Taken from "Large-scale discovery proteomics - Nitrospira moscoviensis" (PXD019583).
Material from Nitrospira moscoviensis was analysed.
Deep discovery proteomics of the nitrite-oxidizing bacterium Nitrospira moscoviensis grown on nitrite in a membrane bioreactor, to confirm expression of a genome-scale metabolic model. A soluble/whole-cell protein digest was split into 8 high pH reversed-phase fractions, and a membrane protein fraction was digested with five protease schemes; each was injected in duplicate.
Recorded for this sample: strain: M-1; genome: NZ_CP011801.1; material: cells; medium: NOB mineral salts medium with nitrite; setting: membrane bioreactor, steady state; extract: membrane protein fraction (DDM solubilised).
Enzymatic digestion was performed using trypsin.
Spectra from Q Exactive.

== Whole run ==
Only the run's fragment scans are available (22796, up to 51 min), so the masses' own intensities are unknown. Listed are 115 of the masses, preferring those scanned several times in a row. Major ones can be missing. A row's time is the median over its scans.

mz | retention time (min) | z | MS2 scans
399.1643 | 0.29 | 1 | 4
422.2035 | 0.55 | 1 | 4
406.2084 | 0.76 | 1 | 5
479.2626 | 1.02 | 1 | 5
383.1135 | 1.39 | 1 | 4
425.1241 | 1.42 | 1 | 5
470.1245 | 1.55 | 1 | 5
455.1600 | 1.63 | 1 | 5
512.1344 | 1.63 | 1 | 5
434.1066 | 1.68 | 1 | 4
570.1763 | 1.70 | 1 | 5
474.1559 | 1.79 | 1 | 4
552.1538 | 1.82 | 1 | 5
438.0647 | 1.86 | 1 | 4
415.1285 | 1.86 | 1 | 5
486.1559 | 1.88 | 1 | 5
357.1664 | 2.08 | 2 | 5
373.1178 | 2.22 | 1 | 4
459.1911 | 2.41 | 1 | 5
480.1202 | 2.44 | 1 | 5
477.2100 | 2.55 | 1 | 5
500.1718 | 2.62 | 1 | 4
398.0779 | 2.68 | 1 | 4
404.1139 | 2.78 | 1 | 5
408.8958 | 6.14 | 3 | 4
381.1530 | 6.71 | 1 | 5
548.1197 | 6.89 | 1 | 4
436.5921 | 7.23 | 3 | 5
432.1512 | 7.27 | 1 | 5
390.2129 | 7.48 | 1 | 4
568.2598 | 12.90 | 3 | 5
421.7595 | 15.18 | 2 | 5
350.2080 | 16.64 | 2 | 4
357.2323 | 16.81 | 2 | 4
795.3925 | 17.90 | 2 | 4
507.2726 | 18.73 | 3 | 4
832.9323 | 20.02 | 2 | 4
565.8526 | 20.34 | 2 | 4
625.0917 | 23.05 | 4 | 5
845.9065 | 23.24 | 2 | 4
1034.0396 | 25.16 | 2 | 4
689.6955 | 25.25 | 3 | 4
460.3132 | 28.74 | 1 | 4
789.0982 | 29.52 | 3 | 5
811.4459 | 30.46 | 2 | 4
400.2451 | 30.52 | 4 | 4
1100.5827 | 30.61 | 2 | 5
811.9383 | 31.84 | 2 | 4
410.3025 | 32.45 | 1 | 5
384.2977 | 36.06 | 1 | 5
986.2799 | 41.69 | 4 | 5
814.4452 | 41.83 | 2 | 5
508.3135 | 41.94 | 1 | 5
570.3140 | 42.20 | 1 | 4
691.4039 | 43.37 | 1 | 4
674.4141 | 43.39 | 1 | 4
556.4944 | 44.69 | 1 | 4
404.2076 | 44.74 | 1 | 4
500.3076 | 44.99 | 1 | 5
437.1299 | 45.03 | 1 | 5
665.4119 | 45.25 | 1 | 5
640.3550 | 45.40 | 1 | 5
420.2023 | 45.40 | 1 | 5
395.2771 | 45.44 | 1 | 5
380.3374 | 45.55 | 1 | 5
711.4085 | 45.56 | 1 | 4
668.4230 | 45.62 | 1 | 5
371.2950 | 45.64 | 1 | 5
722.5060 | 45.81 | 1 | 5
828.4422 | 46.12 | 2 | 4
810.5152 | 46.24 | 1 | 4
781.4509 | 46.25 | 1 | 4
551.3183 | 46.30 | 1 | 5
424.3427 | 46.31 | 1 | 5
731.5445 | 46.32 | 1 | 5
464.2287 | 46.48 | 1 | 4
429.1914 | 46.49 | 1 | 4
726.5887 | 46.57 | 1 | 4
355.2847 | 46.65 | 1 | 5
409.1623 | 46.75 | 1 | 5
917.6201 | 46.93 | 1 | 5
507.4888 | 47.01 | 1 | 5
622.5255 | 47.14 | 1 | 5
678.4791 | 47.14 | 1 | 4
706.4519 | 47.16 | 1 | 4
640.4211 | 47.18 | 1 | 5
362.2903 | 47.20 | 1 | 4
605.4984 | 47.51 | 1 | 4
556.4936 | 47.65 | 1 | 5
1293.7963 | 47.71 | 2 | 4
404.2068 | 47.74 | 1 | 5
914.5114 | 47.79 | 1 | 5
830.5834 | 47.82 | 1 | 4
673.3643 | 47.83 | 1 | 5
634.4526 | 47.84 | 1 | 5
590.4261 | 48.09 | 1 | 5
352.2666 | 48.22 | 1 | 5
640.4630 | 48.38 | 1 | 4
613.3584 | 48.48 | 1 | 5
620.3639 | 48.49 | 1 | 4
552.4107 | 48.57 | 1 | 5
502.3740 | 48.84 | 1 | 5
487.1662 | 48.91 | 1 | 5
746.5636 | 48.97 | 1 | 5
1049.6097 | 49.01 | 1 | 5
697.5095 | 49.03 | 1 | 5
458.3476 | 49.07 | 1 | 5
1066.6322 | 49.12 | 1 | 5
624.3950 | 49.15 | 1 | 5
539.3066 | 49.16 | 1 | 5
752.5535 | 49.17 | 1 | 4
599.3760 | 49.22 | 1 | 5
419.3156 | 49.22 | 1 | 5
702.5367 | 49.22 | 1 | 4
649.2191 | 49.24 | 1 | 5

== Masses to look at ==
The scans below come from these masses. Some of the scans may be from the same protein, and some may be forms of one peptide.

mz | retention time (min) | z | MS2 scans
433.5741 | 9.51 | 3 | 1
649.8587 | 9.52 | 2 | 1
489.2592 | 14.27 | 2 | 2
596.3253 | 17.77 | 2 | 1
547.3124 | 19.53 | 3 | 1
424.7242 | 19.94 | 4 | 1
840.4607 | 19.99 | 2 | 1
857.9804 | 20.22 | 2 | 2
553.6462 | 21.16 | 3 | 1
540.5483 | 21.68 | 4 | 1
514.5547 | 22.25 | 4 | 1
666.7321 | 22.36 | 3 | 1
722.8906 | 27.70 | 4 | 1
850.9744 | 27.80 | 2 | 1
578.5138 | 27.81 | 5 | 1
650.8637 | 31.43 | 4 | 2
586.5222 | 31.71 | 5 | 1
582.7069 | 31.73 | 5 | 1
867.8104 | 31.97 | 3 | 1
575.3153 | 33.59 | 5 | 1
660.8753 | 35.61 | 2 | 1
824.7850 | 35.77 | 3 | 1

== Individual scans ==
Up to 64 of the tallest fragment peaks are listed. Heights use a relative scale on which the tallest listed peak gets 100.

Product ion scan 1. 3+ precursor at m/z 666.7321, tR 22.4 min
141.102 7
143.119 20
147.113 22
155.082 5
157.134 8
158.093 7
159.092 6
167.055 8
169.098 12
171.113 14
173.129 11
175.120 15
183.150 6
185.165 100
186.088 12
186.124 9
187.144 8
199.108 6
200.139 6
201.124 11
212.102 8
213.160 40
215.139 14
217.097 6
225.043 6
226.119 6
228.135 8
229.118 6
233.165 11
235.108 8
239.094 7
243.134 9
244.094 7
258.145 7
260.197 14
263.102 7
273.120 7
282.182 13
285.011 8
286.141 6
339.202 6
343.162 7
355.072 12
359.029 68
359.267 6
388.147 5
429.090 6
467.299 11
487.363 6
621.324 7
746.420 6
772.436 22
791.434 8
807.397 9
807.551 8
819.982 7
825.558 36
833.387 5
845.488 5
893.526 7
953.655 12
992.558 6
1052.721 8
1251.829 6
Peptide matches:
#1 VLFDSGQAQVKPAGLKVLK	0.99
Protein: OmpA-like domain-containing protein (NITMOv2_2507, A0A0K2GD97)
Identified fragments:
147.11 y1
260.20 y2
359.27 y3
487.36 y4
825.56 y8
953.66 y9
1052.72 y10
1251.83 y12
819.98 y16(2+)
893.53 y17(2+)
213.16 b2
185.17 a2
226.12 int PAG
273.12 int SGQ
339.20 int PAGL
388.15 int DSGQ
467.30 int PAGLK

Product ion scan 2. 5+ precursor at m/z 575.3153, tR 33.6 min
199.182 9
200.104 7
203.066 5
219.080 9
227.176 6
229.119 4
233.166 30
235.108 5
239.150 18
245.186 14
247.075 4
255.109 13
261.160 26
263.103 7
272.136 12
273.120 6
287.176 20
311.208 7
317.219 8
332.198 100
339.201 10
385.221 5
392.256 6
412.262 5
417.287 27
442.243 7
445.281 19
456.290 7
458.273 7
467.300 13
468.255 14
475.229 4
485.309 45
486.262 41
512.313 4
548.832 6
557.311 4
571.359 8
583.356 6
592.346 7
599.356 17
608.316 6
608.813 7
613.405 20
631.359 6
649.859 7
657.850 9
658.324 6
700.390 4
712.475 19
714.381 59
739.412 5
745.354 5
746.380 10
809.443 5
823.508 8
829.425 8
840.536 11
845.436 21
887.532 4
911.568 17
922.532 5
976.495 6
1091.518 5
Peptide matches:
#1 DRLTIN[+0.9840]MVDRVLFDSGQAQVKPAGLK	0.98
Protein: OmpA-like domain-containing protein (NITMOv2_2507, A0A0K2GD97)
Identified fragments:
317.22 y3
485.31 y5
613.41 y6
712.48 y7
840.54 y8
911.57 y9
456.29 y9(2+)
548.83 y11(2+)
592.35 y12(2+)
649.86 y13(2+)
272.14 b2
385.22 b3
486.26 b4
599.36 b5
714.38 b6
608.32 b10(2+)
657.85 b11(2+)
845.44 b14(2+)
823.51 y8-NH3
412.26 y8-NH3(2+)
255.11 b2-NH3
468.26 b4-H2O
458.27 a4
571.36 a5
200.10 int QA
203.07 int DS
219.08 int N[+0.9840]M-CO
229.12 int IN[+0.9840]
233.17 int LF-CO
235.11 int FD-CO
247.08 int N[+0.9840]M
261.16 int LF
263.10 int FD
273.12 int SGQ
608.81 b10(2+) M+1

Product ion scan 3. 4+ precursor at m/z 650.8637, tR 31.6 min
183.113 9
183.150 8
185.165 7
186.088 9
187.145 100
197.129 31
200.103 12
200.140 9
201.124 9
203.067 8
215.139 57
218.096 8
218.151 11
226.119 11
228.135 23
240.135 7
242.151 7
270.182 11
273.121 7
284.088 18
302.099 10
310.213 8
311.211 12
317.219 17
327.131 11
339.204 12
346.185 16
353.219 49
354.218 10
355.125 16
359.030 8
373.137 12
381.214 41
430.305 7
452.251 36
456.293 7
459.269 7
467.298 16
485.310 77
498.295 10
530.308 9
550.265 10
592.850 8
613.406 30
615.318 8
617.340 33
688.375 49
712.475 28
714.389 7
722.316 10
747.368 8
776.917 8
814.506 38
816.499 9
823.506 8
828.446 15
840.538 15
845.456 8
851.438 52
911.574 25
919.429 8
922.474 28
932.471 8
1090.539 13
Relative to scan 2, this peptide measures about 272.11 Da lighter. Shared peaks include scan 2's y3, y5, y6, y7, y8, y9 and y9(2+).
Peptide matches:
#1 LTINMVDRVLFDSGQAQVKPAGLK	0.90
Protein: OmpA-like domain-containing protein (NITMOv2_2507, A0A0K2GD97)
Identified fragments:
317.22 y3
485.31 y5
613.41 y6
712.48 y7
840.54 y8
911.57 y9
456.29 y9(2+)
215.14 b2
823.51 y8-NH3
714.39 y14-H2O(2+)
197.13 b2-H2O
310.21 b3-H2O
187.15 a2
226.12 int PAG
242.15 int AGL
273.12 int SGQ
339.20 int PAGL

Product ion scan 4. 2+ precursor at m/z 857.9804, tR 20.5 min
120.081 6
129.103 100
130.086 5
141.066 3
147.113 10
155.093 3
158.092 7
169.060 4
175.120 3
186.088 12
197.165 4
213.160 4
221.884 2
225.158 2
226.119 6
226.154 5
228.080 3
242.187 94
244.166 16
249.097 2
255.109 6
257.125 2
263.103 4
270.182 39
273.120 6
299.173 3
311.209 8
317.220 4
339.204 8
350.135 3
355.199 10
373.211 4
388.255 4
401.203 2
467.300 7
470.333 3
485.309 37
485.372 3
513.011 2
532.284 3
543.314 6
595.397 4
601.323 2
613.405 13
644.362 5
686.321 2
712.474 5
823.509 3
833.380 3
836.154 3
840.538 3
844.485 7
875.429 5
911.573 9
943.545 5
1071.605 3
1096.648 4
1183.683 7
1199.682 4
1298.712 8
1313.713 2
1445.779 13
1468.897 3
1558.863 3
Relative to scan 3, this peptide measures about 885.48 Da lighter. The peaks in common include scan 3's y3, y5, y6, y7, y8 and y9.
Peptide matches:
#1 [+57.0215]-VLFDSGQAQVKPAGLK	0.90
Protein: OmpA-like domain-containing protein (NITMOv2_2507, A0A0K2GD97)
Identified fragments:
147.11 y1
317.22 y3
388.26 y4
485.31 y5
613.41 y6
712.47 y7
840.54 y8
911.57 y9
1096.65 y11
1183.68 y12
1298.71 y13
1445.78 y14
1558.86 y15
270.18 b2
532.28 b4
875.43 b8
130.09 y1-NH3
823.51 y8-NH3
129.10 a1
242.19 a2
158.09 int GQ-CO
186.09 int GQ
226.12 int PAG
226.15 int KP
255.11 int SGQ-H2O
257.13 int GQA
263.10 int FD
273.12 int SGQ
299.17 int AQV
339.20 int PAGL
350.14 int FDS
120.08 imm F

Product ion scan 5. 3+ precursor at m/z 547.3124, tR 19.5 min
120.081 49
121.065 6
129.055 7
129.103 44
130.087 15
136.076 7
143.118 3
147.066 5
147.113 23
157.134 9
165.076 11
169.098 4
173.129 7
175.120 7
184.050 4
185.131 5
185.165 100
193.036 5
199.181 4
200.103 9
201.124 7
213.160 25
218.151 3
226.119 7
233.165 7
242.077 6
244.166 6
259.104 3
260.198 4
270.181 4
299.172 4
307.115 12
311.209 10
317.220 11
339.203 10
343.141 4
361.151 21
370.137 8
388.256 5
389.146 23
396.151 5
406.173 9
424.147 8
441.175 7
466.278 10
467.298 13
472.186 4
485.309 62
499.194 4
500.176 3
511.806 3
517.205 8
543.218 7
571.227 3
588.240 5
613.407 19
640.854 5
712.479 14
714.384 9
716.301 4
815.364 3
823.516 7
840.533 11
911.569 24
Against scan 4, this peptide measures about 75.03 Da lighter. Recurring here: scan 4's y1, y3, y4, y5, y6, y7, y8 and y9.
Peptide matches:
#1 VLFD[-18.0106]SGQAQVKPAGLK	0.70
#2 VLFDS[-18.0106]GQAQVKPAGLK	0.20
#3 other	0.10
These differ only in where the modification sits.
Protein: OmpA-like domain-containing protein (NITMOv2_2507, A0A0K2GD97)
Identified fragments (best match):
147.11 y1
260.20 y2
317.22 y3
388.26 y4
485.31 y5
613.41 y6
712.48 y7
840.53 y8
911.57 y9
640.85 y13(2+)
714.38 y14(2+)
213.16 b2
129.10 y1-H2O
130.09 y1-NH3
511.81 y10-NH3(2+)
185.17 a2
169.10 int PA
200.10 int QA
226.12 int PAG
242.08 int D[-18.0106]SG
299.17 int AQV
339.20 int PAGL
370.14 int D[-18.0106]SGQ
389.15 int FD[-18.0106]SG
120.08 imm F

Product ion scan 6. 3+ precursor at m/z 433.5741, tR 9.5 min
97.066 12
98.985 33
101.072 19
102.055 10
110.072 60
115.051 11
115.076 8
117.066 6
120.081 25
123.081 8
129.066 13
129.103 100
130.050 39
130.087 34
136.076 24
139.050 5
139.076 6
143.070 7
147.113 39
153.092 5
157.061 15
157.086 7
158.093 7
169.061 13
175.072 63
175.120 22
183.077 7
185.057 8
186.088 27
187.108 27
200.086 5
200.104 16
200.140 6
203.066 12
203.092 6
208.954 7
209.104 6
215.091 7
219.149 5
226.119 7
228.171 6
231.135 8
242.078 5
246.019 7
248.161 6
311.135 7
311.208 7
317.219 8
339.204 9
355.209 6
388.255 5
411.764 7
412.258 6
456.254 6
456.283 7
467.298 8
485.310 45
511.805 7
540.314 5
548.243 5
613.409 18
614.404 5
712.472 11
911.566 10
Against scan 3, the neutral mass is about 1301.73 Da lighter. Recurring here: scan 3's y3, y5, y6, y7, y9 and y9(2+).
Peptide matches:
#1 DSGQAQVKPAGLK	0.99
Protein: OmpA-like domain-containing protein (NITMOv2_2507, A0A0K2GD97)
Identified fragments:
147.11 y1
317.22 y3
388.26 y4
485.31 y5
613.41 y6
712.47 y7
911.57 y9
456.28 y9(2+)
203.07 b2
129.10 y1-H2O
130.09 y1-NH3
412.26 y8-NH3(2+)
511.81 y10-NH3(2+)
540.31 y11-NH3(2+)
185.06 b2-H2O
242.08 b3-H2O
175.07 a2
226.12 int PAG
339.20 int PAGL
101.07 imm Q

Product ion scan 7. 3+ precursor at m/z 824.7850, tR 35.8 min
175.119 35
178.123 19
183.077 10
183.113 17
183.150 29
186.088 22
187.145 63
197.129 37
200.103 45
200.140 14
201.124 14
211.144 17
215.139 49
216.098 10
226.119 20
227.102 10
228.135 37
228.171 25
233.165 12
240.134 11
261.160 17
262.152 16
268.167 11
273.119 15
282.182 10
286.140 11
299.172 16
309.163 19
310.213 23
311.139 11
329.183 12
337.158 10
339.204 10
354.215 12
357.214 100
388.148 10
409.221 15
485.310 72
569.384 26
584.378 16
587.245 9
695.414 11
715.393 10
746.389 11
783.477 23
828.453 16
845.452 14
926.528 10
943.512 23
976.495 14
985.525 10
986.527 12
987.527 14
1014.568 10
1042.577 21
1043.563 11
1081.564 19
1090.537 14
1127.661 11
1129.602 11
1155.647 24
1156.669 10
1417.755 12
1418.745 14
Compared with scan 3, the neutral mass is about 128.09 Da lighter. The peaks in common include that scan's b2. Moved by the same mass: scan 3's y5 to 357.21 (y4 here), y6 to 485.31 (y5 here), y7 to 584.38 (y6 here), y9 to 783.48 (y8 here).
Peptide matches:
#1 LTINMVDRVLFDSGQAQVKPAGL	0.90
Protein: OmpA-like domain-containing protein (NITMOv2_2507, A0A0K2GD97)
Identified fragments:
357.21 y4
485.31 y5
584.38 y6
783.48 y8
1129.60 y21(2+)
215.14 b2
943.51 b8
1042.58 b9
1155.65 b10
1417.76 b12
339.20 y4-H2O
695.41 y7-NH3
197.13 b2-H2O
310.21 b3-H2O
985.53 b18-H2O(2+)
187.15 a2
1127.66 a10
226.12 int PAG
273.12 int SGQ
299.17 int AQV
329.18 int TIN
354.22 int KPAG
388.15 int DSGQ

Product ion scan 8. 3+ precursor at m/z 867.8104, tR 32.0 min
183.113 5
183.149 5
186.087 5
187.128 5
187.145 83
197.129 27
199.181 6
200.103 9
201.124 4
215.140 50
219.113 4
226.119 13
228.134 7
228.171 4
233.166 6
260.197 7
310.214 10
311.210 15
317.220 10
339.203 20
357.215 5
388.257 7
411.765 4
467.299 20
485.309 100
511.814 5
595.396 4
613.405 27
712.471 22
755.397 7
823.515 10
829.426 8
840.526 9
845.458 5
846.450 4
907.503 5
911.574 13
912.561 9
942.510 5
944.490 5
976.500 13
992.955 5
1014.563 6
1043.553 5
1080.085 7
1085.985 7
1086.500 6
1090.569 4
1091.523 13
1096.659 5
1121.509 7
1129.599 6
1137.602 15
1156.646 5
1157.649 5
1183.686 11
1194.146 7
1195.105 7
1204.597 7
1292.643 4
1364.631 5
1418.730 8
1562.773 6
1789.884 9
Against scan 3, this peptide measures about 0.98 Da heavier. Shared peaks include scan 3's b2, y3, y5, y6, y7, y8 and y9.
Peptide matches:
#1 LTIN[+0.9840]MVDRVLFDSGQAQVKPAGLK	0.99
Protein: OmpA-like domain-containing protein (NITMOv2_2507, A0A0K2GD97)
Identified fragments:
260.20 y2
317.22 y3
388.26 y4
485.31 y5
613.41 y6
712.47 y7
840.53 y8
911.57 y9
1096.66 y11
1183.69 y12
907.50 y17(2+)
1014.56 y19(2+)
1080.09 y20(2+)
1137.60 y21(2+)
1194.15 y22(2+)
215.14 b2
944.49 b8
1043.55 b9
1156.65 b10
1418.73 b12
1562.77 b14
823.52 y8-NH3
197.13 b2-H2O
310.21 b3-H2O
187.15 a2
186.09 int GQ
200.10 int QA
226.12 int PAG
228.13 int QV
228.17 int VK
339.20 int PAGL
1157.65 b10 M+1

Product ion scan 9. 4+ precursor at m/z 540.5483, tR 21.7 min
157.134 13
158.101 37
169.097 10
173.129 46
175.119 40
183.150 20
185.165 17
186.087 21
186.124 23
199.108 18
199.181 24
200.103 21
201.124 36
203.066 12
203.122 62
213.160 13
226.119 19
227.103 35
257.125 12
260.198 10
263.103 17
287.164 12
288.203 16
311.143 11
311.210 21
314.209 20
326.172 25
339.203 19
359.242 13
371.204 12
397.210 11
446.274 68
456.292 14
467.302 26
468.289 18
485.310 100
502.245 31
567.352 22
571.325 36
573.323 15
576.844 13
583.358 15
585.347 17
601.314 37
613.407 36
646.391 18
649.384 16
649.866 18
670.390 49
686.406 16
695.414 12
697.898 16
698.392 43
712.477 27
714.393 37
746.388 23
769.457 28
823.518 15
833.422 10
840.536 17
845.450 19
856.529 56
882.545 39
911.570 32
Against scan 3, the neutral mass is about 441.26 Da lighter. Shared peaks include scan 3's y5, y6, y7, y8, y9 and y9(2+).
Peptide matches:
#1 MVDRVLFDSGQAQVKPAGLK	0.99
Protein: OmpA-like domain-containing protein (NITMOv2_2507, A0A0K2GD97)
Identified fragments:
260.20 y2
485.31 y5
613.41 y6
712.48 y7
840.54 y8
911.57 y9
456.29 y9(2+)
649.87 y13(2+)
502.25 b4
601.31 b5
714.39 b6
468.29 y5-NH3
823.52 y8-NH3
203.12 a2
573.32 a5
686.41 a6
226.12 int PAG
257.13 int GQA
339.20 int PAGL
371.20 int VDR

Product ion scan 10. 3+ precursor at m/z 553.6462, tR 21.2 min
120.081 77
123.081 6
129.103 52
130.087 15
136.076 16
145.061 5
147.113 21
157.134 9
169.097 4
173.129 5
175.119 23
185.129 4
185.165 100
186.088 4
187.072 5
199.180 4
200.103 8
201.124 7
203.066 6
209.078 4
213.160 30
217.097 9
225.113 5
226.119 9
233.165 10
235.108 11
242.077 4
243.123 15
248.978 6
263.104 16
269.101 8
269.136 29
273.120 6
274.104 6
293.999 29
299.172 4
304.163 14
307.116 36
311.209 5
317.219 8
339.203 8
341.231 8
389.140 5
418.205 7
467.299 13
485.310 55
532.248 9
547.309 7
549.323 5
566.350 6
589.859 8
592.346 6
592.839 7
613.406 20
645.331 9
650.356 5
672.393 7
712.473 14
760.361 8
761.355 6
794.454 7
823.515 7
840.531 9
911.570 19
Compared with scan 8, the neutral mass is about 942.49 Da lighter. Recurring here: that scan's y3, y5, y6, y7, y8 and y9.
Peptide matches:
#1 VLFDSGQ[+0.9840]AQVKPAGLK	0.85
#2 VLFDSGQAQVKPAGLK picked at isotope +1	0.10
Either deamidation, or the instrument picked a heavier isotope.
Protein: OmpA-like domain-containing protein (NITMOv2_2507, A0A0K2GD97)
Identified fragments (best match):
147.11 y1
317.22 y3
485.31 y5
613.41 y6
712.47 y7
840.53 y8
911.57 y9
549.32 y11(2+)
592.84 y12(2+)
650.36 y13(2+)
213.16 b2
129.10 y1-H2O
130.09 y1-NH3
185.17 a2
145.06 int SG
169.10 int PA
187.07 int GQ[+0.9840]
200.10 int AQ
203.07 int DS
226.12 int PAG
235.11 int FD-CO
263.10 int FD
274.10 int SGQ[+0.9840]
299.17 int AQV
339.20 int PAGL
120.08 imm F

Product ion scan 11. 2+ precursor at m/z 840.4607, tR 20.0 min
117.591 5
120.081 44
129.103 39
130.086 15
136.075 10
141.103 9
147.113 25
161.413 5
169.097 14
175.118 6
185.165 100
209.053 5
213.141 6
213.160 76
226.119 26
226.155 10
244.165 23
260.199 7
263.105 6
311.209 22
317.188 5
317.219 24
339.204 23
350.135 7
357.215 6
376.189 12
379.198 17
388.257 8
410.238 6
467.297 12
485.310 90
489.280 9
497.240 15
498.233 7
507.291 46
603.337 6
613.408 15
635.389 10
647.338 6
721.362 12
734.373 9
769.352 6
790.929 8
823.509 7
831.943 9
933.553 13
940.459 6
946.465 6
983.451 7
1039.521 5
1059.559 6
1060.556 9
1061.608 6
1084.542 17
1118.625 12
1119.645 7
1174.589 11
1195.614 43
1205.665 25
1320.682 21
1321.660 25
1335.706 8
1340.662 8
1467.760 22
Peptide matches: not identified

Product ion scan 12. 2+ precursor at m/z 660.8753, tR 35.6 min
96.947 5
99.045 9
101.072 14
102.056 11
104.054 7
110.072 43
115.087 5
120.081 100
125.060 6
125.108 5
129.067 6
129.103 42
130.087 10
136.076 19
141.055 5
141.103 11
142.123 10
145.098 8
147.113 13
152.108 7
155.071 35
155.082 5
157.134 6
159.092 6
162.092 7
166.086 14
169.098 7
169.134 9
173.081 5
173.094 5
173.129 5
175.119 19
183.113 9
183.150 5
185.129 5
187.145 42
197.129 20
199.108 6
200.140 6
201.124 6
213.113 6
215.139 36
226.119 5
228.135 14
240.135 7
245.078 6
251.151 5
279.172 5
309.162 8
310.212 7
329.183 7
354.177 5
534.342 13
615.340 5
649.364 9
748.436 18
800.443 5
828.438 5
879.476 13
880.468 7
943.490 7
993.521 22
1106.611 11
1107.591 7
Peptide matches:
#1 LTINMVDRVLF	0.99
Protein: OmpA-like domain-containing protein (NITMOv2_2507, A0A0K2GD97)
Identified fragments:
166.09 y1
279.17 y2
534.34 y4
649.36 y5
748.44 y6
879.48 y7
993.52 y8
1106.61 y9
215.14 b2
197.13 b2-H2O
310.21 b3-H2O
187.15 a2
200.14 int IN-CO
228.14 int IN
329.18 int TIN
104.05 imm M
120.08 imm F

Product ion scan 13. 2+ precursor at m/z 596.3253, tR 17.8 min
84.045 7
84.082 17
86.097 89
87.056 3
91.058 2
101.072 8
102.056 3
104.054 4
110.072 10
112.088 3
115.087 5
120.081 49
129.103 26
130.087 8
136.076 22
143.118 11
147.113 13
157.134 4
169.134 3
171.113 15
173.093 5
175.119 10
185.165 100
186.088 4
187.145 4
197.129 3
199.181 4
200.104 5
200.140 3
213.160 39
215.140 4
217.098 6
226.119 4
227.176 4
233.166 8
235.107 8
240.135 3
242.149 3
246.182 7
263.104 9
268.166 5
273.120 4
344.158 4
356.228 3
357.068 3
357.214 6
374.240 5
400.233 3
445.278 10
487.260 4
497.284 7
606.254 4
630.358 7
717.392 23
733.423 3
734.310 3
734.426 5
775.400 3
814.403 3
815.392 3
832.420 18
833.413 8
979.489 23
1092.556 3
Relative to scan 1, this peptide measures about 806.54 Da lighter. The peaks in common include scan 1's b2 and y1. Shifted by that mass: that scan's y10 to 246.18 (y2 here).
Peptide matches:
#1 VLFDSGQAQVK	0.99
Protein: OmpA-like domain-containing protein (NITMOv2_2507, A0A0K2GD97)
Identified fragments:
147.11 y1
246.18 y2
374.24 y3
445.28 y4
630.36 y6
717.39 y7
832.42 y8
979.49 y9
213.16 b2
129.10 y1-H2O
130.09 y1-NH3
356.23 y3-H2O
357.21 y3-NH3
814.40 y8-H2O
815.39 y8-NH3
185.17 a2
186.09 int GQ
200.10 int QA
235.11 int FD-CO
263.10 int FD
273.12 int SGQ
344.16 int SGQA
84.05 imm Q-NH3
84.08 imm K-NH3
86.10 imm L/I
101.07 imm Q
120.08 imm F

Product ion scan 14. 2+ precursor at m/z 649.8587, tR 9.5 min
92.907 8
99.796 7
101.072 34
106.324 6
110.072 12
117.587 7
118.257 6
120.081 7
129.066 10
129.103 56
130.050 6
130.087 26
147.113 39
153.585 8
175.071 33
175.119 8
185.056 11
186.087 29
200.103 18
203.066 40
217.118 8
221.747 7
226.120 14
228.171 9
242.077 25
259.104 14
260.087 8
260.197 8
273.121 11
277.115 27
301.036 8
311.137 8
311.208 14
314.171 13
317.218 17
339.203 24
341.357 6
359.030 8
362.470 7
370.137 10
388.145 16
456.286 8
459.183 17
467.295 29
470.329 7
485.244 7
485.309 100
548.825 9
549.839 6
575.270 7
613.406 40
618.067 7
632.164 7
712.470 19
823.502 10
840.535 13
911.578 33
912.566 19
The same neutral mass as scan 6, in a different charge state and at about the same time. The peaks in common include scan 6's b2, y1, y3, y5, y6, y7, y9 and y9(2+).
Peptide matches:
#1 DSGQAQVKPAGLK	0.99
Protein: OmpA-like domain-containing protein (NITMOv2_2507, A0A0K2GD97)
Identified fragments:
147.11 y1
260.20 y2
317.22 y3
485.31 y5
613.41 y6
712.47 y7
840.54 y8
911.58 y9
456.29 y9(2+)
548.83 y11(2+)
203.07 b2
260.09 b3
388.15 b4
459.18 b5
129.10 y1-H2O
130.09 y1-NH3
823.50 y8-NH3
185.06 b2-H2O
242.08 b3-H2O
370.14 b4-H2O
175.07 a2
129.07 int AG
186.09 int GQ
200.10 int QA
226.12 int PAG
228.17 int VK
273.12 int SGQ
339.20 int PAGL
101.07 imm Q

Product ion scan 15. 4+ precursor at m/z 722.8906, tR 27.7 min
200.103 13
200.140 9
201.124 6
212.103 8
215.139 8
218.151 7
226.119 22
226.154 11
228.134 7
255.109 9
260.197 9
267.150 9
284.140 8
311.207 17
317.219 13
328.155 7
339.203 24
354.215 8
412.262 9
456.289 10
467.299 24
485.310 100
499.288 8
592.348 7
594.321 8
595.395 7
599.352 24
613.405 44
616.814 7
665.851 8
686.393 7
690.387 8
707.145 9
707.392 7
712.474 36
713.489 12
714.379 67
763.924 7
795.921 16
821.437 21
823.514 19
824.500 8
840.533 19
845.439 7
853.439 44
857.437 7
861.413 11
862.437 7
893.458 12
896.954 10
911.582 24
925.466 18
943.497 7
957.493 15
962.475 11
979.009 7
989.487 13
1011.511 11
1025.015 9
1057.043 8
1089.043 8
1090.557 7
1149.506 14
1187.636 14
Against scan 2, the neutral mass is about 15.99 Da heavier. Recurring here: scan 2's y3, y5, y6, y7, y8, y9, y9(2+) and y12(2+). Shifted by that mass, divided by the ion's charge: that scan's b11(2+) to 665.85, b14(2+) to 853.44.
Peptide matches:
#1 DRLTIN[+0.9840]M[+15.9949]VDRVLFDSGQAQVKPAGLK	0.99
Protein: OmpA-like domain-containing protein (NITMOv2_2507, A0A0K2GD97)
Identified fragments:
260.20 y2
317.22 y3
485.31 y5
613.41 y6
712.47 y7
840.53 y8
911.58 y9
456.29 y9(2+)
592.35 y12(2+)
599.35 b5
714.38 b6
861.41 b7
665.85 b11(2+)
795.92 b13(2+)
853.44 b14(2+)
896.95 b15(2+)
925.47 b16(2+)
989.49 b17(2+)
1025.02 b18(2+)
1089.04 b19(2+)
823.51 y8-NH3
412.26 y8-NH3(2+)
255.11 b2-NH3
1011.51 b9-CH4SO
200.10 int QA
200.14 int QV-CO
215.14 int LT
226.12 int PAG
226.15 int KP
228.13 int QV
339.20 int PAGL
354.22 int KPAG

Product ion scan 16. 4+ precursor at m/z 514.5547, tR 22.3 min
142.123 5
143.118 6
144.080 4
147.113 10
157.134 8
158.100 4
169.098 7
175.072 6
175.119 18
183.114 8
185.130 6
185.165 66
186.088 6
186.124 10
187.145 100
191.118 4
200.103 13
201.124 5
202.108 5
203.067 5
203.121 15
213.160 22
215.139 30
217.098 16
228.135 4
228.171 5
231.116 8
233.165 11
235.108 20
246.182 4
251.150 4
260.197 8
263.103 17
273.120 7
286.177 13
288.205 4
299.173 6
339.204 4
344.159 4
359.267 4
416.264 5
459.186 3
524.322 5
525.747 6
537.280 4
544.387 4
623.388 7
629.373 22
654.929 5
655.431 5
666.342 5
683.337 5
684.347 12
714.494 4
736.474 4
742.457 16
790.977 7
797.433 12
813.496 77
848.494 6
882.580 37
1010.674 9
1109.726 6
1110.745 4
Compared with scan 1, this peptide measures about 57.02 Da heavier. Recurring here: that scan's b2, y1, y2 and y3. Shifted by that mass, divided by the ion's charge: scan 1's y4 to 544.39, y8 to 882.58, y9 to 1010.67, y16(2+) to 848.49.
Peptide matches:
#1 VLFDSGQAQVKPAGLK[+57.0215]VLK	0.90
Protein: OmpA-like domain-containing protein (NITMOv2_2507, A0A0K2GD97)
Identified fragments:
147.11 y1
260.20 y2
359.27 y3
544.39 y4
714.49 y6
882.58 y8
1010.67 y9
654.93 y12(2+)
790.98 y15(2+)
848.49 y16(2+)
213.16 b2
185.17 a2
273.12 int SGQ
299.17 int AQV
339.20 int PAGL
344.16 int SGQA
524.32 int PAGLK[+57.0215]
623.39 int PAGLK[+57.0215]V
655.43 y12(2+) M+1

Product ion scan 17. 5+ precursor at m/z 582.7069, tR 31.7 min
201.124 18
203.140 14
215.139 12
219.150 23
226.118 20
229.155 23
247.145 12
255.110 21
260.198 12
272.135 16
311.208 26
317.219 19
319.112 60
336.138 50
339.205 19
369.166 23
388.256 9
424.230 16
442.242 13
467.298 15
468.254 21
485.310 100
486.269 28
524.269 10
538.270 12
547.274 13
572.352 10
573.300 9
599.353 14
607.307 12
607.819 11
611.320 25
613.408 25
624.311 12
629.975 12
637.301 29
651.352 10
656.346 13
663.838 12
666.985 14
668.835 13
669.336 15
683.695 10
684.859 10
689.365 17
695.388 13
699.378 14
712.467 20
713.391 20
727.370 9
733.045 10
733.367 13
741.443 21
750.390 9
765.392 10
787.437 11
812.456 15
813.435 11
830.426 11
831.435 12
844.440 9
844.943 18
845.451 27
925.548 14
Peptide matches: not identified

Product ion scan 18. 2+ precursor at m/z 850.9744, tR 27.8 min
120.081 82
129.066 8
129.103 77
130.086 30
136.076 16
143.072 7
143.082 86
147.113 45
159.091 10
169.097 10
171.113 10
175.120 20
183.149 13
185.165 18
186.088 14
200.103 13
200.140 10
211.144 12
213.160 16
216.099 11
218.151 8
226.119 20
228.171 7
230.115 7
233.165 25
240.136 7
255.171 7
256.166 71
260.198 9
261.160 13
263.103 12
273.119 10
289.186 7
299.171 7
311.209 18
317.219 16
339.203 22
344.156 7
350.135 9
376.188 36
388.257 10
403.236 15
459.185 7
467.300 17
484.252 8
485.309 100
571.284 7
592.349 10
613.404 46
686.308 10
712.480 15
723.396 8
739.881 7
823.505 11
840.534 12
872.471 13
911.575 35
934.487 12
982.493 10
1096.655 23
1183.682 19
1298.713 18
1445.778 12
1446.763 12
Against scan 4, the neutral mass is about 14.01 Da lighter. Recurring here: scan 4's y6, y7, y8, y9, y11, y12, y13 and y14. Moved by the same mass: scan 4's b2 to 256.17.
Peptide matches:
#1 [+43.0058]-VLFDSGQAQVKPAGLK	0.90
Protein: OmpA-like domain-containing protein (NITMOv2_2507, A0A0K2GD97)
Identified fragments:
147.11 y1
260.20 y2
317.22 y3
388.26 y4
485.31 y5
613.40 y6
712.48 y7
840.53 y8
911.58 y9
1096.66 y11
1183.68 y12
592.35 y12(2+)
1298.71 y13
1445.78 y14
723.40 y14(2+)
143.08 b1
256.17 b2
403.24 b3
129.10 y1-H2O
130.09 y1-NH3
823.51 y8-NH3
228.17 a2
129.07 int AG
169.10 int PA
171.11 int GL
186.09 int GQ
200.10 int QA
226.12 int PAG
233.17 int LF-CO
261.16 int LF
263.10 int FD
273.12 int SGQ
299.17 int AQV
339.20 int PAGL
344.16 int SGQA
350.14 int FDS
376.19 int LFD
120.08 imm F

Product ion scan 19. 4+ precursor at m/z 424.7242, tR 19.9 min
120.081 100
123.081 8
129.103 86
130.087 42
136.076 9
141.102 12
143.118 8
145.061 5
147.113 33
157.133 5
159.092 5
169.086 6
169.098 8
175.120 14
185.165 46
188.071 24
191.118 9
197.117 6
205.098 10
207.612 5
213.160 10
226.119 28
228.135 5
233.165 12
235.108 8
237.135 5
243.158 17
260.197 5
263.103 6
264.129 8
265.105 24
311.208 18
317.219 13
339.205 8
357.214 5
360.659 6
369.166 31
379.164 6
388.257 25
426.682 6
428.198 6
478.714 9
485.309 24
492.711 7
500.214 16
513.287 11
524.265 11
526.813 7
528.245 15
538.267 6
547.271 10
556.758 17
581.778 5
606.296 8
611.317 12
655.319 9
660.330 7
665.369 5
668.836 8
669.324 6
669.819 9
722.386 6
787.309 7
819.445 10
Peptide matches:
#1 VLFDSGQAQVKPAGLK, carrying a calcium ion in place of two protons (+37.947 Da) at an undetermined site	0.40
#2 other	0.60
Protein: OmpA-like domain-containing protein (NITMOv2_2507, A0A0K2GD97), if the peptide is right
Identified fragments:
147.11 y1
260.20 y2
317.22 y3
388.26 y4
485.31 y5
243.16 y5(2+)
668.84 y13(2+)
213.16 b2
606.30 b11(2+)
129.10 y1-H2O
130.09 y1-NH3
185.17 a2
226.12 int PAG
339.21 int PAGL
120.08 imm F

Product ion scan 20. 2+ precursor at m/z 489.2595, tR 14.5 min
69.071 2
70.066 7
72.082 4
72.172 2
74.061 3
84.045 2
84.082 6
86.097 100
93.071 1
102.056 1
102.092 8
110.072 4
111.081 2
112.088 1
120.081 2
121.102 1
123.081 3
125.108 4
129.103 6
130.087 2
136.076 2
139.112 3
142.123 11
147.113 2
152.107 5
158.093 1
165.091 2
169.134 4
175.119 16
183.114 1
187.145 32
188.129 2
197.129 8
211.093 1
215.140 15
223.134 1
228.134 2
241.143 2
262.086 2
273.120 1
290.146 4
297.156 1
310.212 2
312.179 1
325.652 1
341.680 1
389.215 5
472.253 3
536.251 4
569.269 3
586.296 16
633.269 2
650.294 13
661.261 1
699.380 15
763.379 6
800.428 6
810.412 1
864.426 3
Relative to scan 12, this peptide measures about 343.23 Da lighter. Recurring here: that scan's b2. Shifted by that mass: that scan's y7 to 536.25 (y4 here), y8 to 650.29 (y5 here), y9 to 763.38 (y6 here).
Peptide matches:
#1 LTINM[+15.9949]VDR	0.99
Protein: OmpA-like domain-containing protein (NITMOv2_2507, A0A0K2GD97)
Identified fragments:
175.12 y1
290.15 y2
389.22 y3
536.25 y4
650.29 y5
325.65 y5(2+)
763.38 y6
864.43 y7
215.14 b2
158.09 y1-NH3
273.12 y2-NH3
472.25 y4-CH4SO
586.30 y5-CH4SO
633.27 y5-NH3
699.38 y6-CH4SO
800.43 y7-CH4SO
197.13 b2-H2O
310.21 b3-H2O
187.15 a2
228.13 int IN
262.09 int NM[+15.9949]
72.08 imm V
74.06 imm T
86.10 imm L/I
112.09 imm R-NH3

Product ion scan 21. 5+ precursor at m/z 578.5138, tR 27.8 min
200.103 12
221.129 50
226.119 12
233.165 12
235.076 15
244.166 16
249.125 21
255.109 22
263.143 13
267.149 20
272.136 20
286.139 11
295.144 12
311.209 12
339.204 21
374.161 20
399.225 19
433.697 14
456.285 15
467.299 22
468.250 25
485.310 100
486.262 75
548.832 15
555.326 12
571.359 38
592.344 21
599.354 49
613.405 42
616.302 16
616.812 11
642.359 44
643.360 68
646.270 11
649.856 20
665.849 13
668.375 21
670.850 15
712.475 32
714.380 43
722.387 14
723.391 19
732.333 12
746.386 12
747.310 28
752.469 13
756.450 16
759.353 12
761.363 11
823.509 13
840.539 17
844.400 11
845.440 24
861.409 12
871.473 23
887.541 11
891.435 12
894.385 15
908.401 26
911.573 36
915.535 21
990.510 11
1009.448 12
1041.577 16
The same neutral mass as scan 15, in a different charge state and at about the same time. Recurring here: that scan's b11(2+), y5, y6, y7, y8, y9, y9(2+) and y12(2+).
Peptide matches:
#1 DRLTIN[+0.9840]M[+15.9949]VDRVLFDSGQAQVKPAGLK	0.99
Protein: OmpA-like domain-containing protein (NITMOv2_2507, A0A0K2GD97)
Identified fragments:
485.31 y5
613.41 y6
712.48 y7
840.54 y8
911.57 y9
456.29 y9(2+)
548.83 y11(2+)
592.34 y12(2+)
649.86 y13(2+)
723.39 y14(2+)
272.14 b2
486.26 b4
599.35 b5
714.38 b6
861.41 b7
616.30 b10(2+)
665.85 b11(2+)
722.39 b12(2+)
823.51 y8-NH3
255.11 b2-NH3
468.25 b4-H2O
844.40 b7-NH3
571.36 a5
200.10 int QA
226.12 int PAG
339.20 int PAGL

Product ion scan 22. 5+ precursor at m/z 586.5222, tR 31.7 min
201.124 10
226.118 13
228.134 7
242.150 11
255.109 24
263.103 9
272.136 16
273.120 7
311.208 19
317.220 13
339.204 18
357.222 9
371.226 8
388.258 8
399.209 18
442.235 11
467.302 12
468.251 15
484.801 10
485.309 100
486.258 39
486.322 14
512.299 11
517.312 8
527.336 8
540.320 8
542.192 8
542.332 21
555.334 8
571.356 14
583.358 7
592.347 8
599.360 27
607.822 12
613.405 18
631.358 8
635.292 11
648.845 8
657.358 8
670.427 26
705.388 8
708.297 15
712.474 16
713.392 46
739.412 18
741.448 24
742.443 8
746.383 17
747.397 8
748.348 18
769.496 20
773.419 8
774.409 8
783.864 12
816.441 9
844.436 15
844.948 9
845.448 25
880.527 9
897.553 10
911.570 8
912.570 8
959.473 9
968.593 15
Relative to scan 4, this peptide measures about 1213.63 Da heavier. The peaks in common include scan 4's y3, y4 and y5.
Peptide matches:
#1 DRLTINMVDRVLFDSGQAQVK[+57.0215]PAGLK	0.70
#2 other	0.30
Protein: OmpA-like domain-containing protein (NITMOv2_2507, A0A0K2GD97), if the peptide is right
Identified fragments:
317.22 y3
388.26 y4
485.31 y5
670.43 y6
769.50 y7
897.55 y8
968.59 y9
484.80 y9(2+)
739.41 y20(3+)
272.14 b2
599.36 b5
713.39 b6
844.44 b7
607.82 b10(2+)
657.36 b11(2+)
844.95 b14(2+)
371.23 y4-NH3
880.53 y8-NH3
540.32 y10-NH3(2+)
255.11 b2-NH3
468.25 b4-H2O
648.85 b11-NH3(2+)
705.39 b12-NH3(2+)
357.22 a3
571.36 a5
816.44 a7
226.12 int PAG
228.13 int IN
242.15 int AGL
263.10 int FD
273.12 int SGQ
339.20 int PAGL

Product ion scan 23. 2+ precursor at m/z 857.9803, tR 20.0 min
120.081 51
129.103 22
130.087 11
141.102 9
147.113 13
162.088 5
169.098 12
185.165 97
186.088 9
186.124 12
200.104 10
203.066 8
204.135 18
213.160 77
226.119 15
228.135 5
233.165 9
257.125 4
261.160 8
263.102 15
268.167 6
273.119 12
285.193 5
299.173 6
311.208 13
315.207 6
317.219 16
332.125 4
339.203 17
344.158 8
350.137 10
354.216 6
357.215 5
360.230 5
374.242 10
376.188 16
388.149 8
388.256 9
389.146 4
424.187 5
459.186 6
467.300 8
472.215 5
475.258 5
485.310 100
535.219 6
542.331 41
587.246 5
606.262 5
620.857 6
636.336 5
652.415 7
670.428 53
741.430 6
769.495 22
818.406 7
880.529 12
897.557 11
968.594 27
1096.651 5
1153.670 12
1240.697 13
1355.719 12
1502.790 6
The same precursor as scan 4 and at about the same time. A modification may sit on another residue here, which would move the fragments between the two sites. Shared peaks include scan 4's y1, y3, y4 and y5.
Peptide matches:
#1 VLFDSGQAQVK[+57.0215]PAGLK	0.75
#2 other	0.25
Protein: OmpA-like domain-containing protein (NITMOv2_2507, A0A0K2GD97), if the peptide is right
Identified fragments:
147.11 y1
317.22 y3
388.26 y4
485.31 y5
670.43 y6
769.50 y7
897.56 y8
968.59 y9
1096.65 y10
1153.67 y11
1240.70 y12
620.86 y12(2+)
1355.72 y13
1502.79 y14
213.16 b2
360.23 b3
475.26 b4
818.41 b8
129.10 y1-H2O
130.09 y1-NH3
880.53 y8-NH3
185.17 a2
141.10 int PA-CO
169.10 int PA
186.09 int GQ
200.10 int QA
203.07 int DS
226.12 int PAG
228.14 int QV
233.17 int LF-CO
257.13 int GQA
261.16 int LF
263.10 int FD
273.12 int SGQ
285.19 int VK[+57.0215]
299.17 int AQV
332.13 int FDS-H2O
339.20 int PAGL
344.16 int SGQA
350.14 int FDS
354.22 int K[+57.0215]PA
376.19 int LFD
388.15 int DSGQ
120.08 imm F

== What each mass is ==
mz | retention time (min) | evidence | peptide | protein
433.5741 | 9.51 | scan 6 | DSGQAQVKPAGLK | OmpA-like domain-containing protein (A0A0K2GD97)
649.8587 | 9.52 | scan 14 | DSGQAQVKPAGLK | OmpA-like domain-containing protein (A0A0K2GD97)
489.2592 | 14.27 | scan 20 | LTINM[+15.9949]VDR | OmpA-like domain-containing protein (A0A0K2GD97)
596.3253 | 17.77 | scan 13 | VLFDSGQAQVK | OmpA-like domain-containing protein (A0A0K2GD97)
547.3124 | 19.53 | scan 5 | VLFD[-18.0106]SGQAQVKPAGLK (site uncertain) | OmpA-like domain-containing protein (A0A0K2GD97)
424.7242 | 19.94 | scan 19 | VLFDSGQAQVKPAGLK + a calcium ion in place of two protons (+37.947 Da) (site open) (only a guess) | OmpA-like domain-containing protein (A0A0K2GD97), if the peptide is right
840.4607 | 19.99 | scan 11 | not assigned | -
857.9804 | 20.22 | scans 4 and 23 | [+57.0215]-VLFDSGQAQVKPAGLK | OmpA-like domain-containing protein (A0A0K2GD97)
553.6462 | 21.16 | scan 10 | VLFDSGQ[+0.9840]AQVKPAGLK | OmpA-like domain-containing protein (A0A0K2GD97)
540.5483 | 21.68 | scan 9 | MVDRVLFDSGQAQVKPAGLK | OmpA-like domain-containing protein (A0A0K2GD97)
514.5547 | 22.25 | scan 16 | VLFDSGQAQVKPAGLK[+57.0215]VLK | OmpA-like domain-containing protein (A0A0K2GD97)
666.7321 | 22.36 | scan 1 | VLFDSGQAQVKPAGLKVLK | OmpA-like domain-containing protein (A0A0K2GD97)
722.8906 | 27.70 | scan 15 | DRLTIN[+0.9840]M[+15.9949]VDRVLFDSGQAQVKPAGLK | OmpA-like domain-containing protein (A0A0K2GD97)
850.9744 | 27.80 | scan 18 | [+43.0058]-VLFDSGQAQVKPAGLK | OmpA-like domain-containing protein (A0A0K2GD97)
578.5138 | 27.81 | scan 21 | DRLTIN[+0.9840]M[+15.9949]VDRVLFDSGQAQVKPAGLK | OmpA-like domain-containing protein (A0A0K2GD97)
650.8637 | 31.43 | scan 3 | LTINMVDRVLFDSGQAQVKPAGLK | OmpA-like domain-containing protein (A0A0K2GD97)
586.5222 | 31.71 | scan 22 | DRLTINMVDRVLFDSGQAQVK[+57.0215]PAGLK (uncertain) | OmpA-like domain-containing protein (A0A0K2GD97), if the peptide is right
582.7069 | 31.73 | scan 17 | not assigned | -
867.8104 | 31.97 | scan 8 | LTIN[+0.9840]MVDRVLFDSGQAQVKPAGLK | OmpA-like domain-containing protein (A0A0K2GD97)
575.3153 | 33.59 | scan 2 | DRLTIN[+0.9840]MVDRVLFDSGQAQVKPAGLK | OmpA-like domain-containing protein (A0A0K2GD97)
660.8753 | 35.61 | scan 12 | LTINMVDRVLF | OmpA-like domain-containing protein (A0A0K2GD97)
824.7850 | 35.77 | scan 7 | LTINMVDRVLFDSGQAQVKPAGL | OmpA-like domain-containing protein (A0A0K2GD97)

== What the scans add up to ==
- Scans 1, 2, 3, 4, 5, 6, 7, 8, 9, 10, 12, 13, 14, 15, 16, 18, 20 and 21: 10 peptides of OmpA-like domain-containing protein (NITMOv2_2507, A0A0K2GD97). These scans cover residues 380-408 of its 513 residues. Scans 19, 22 and 23 may belong here too.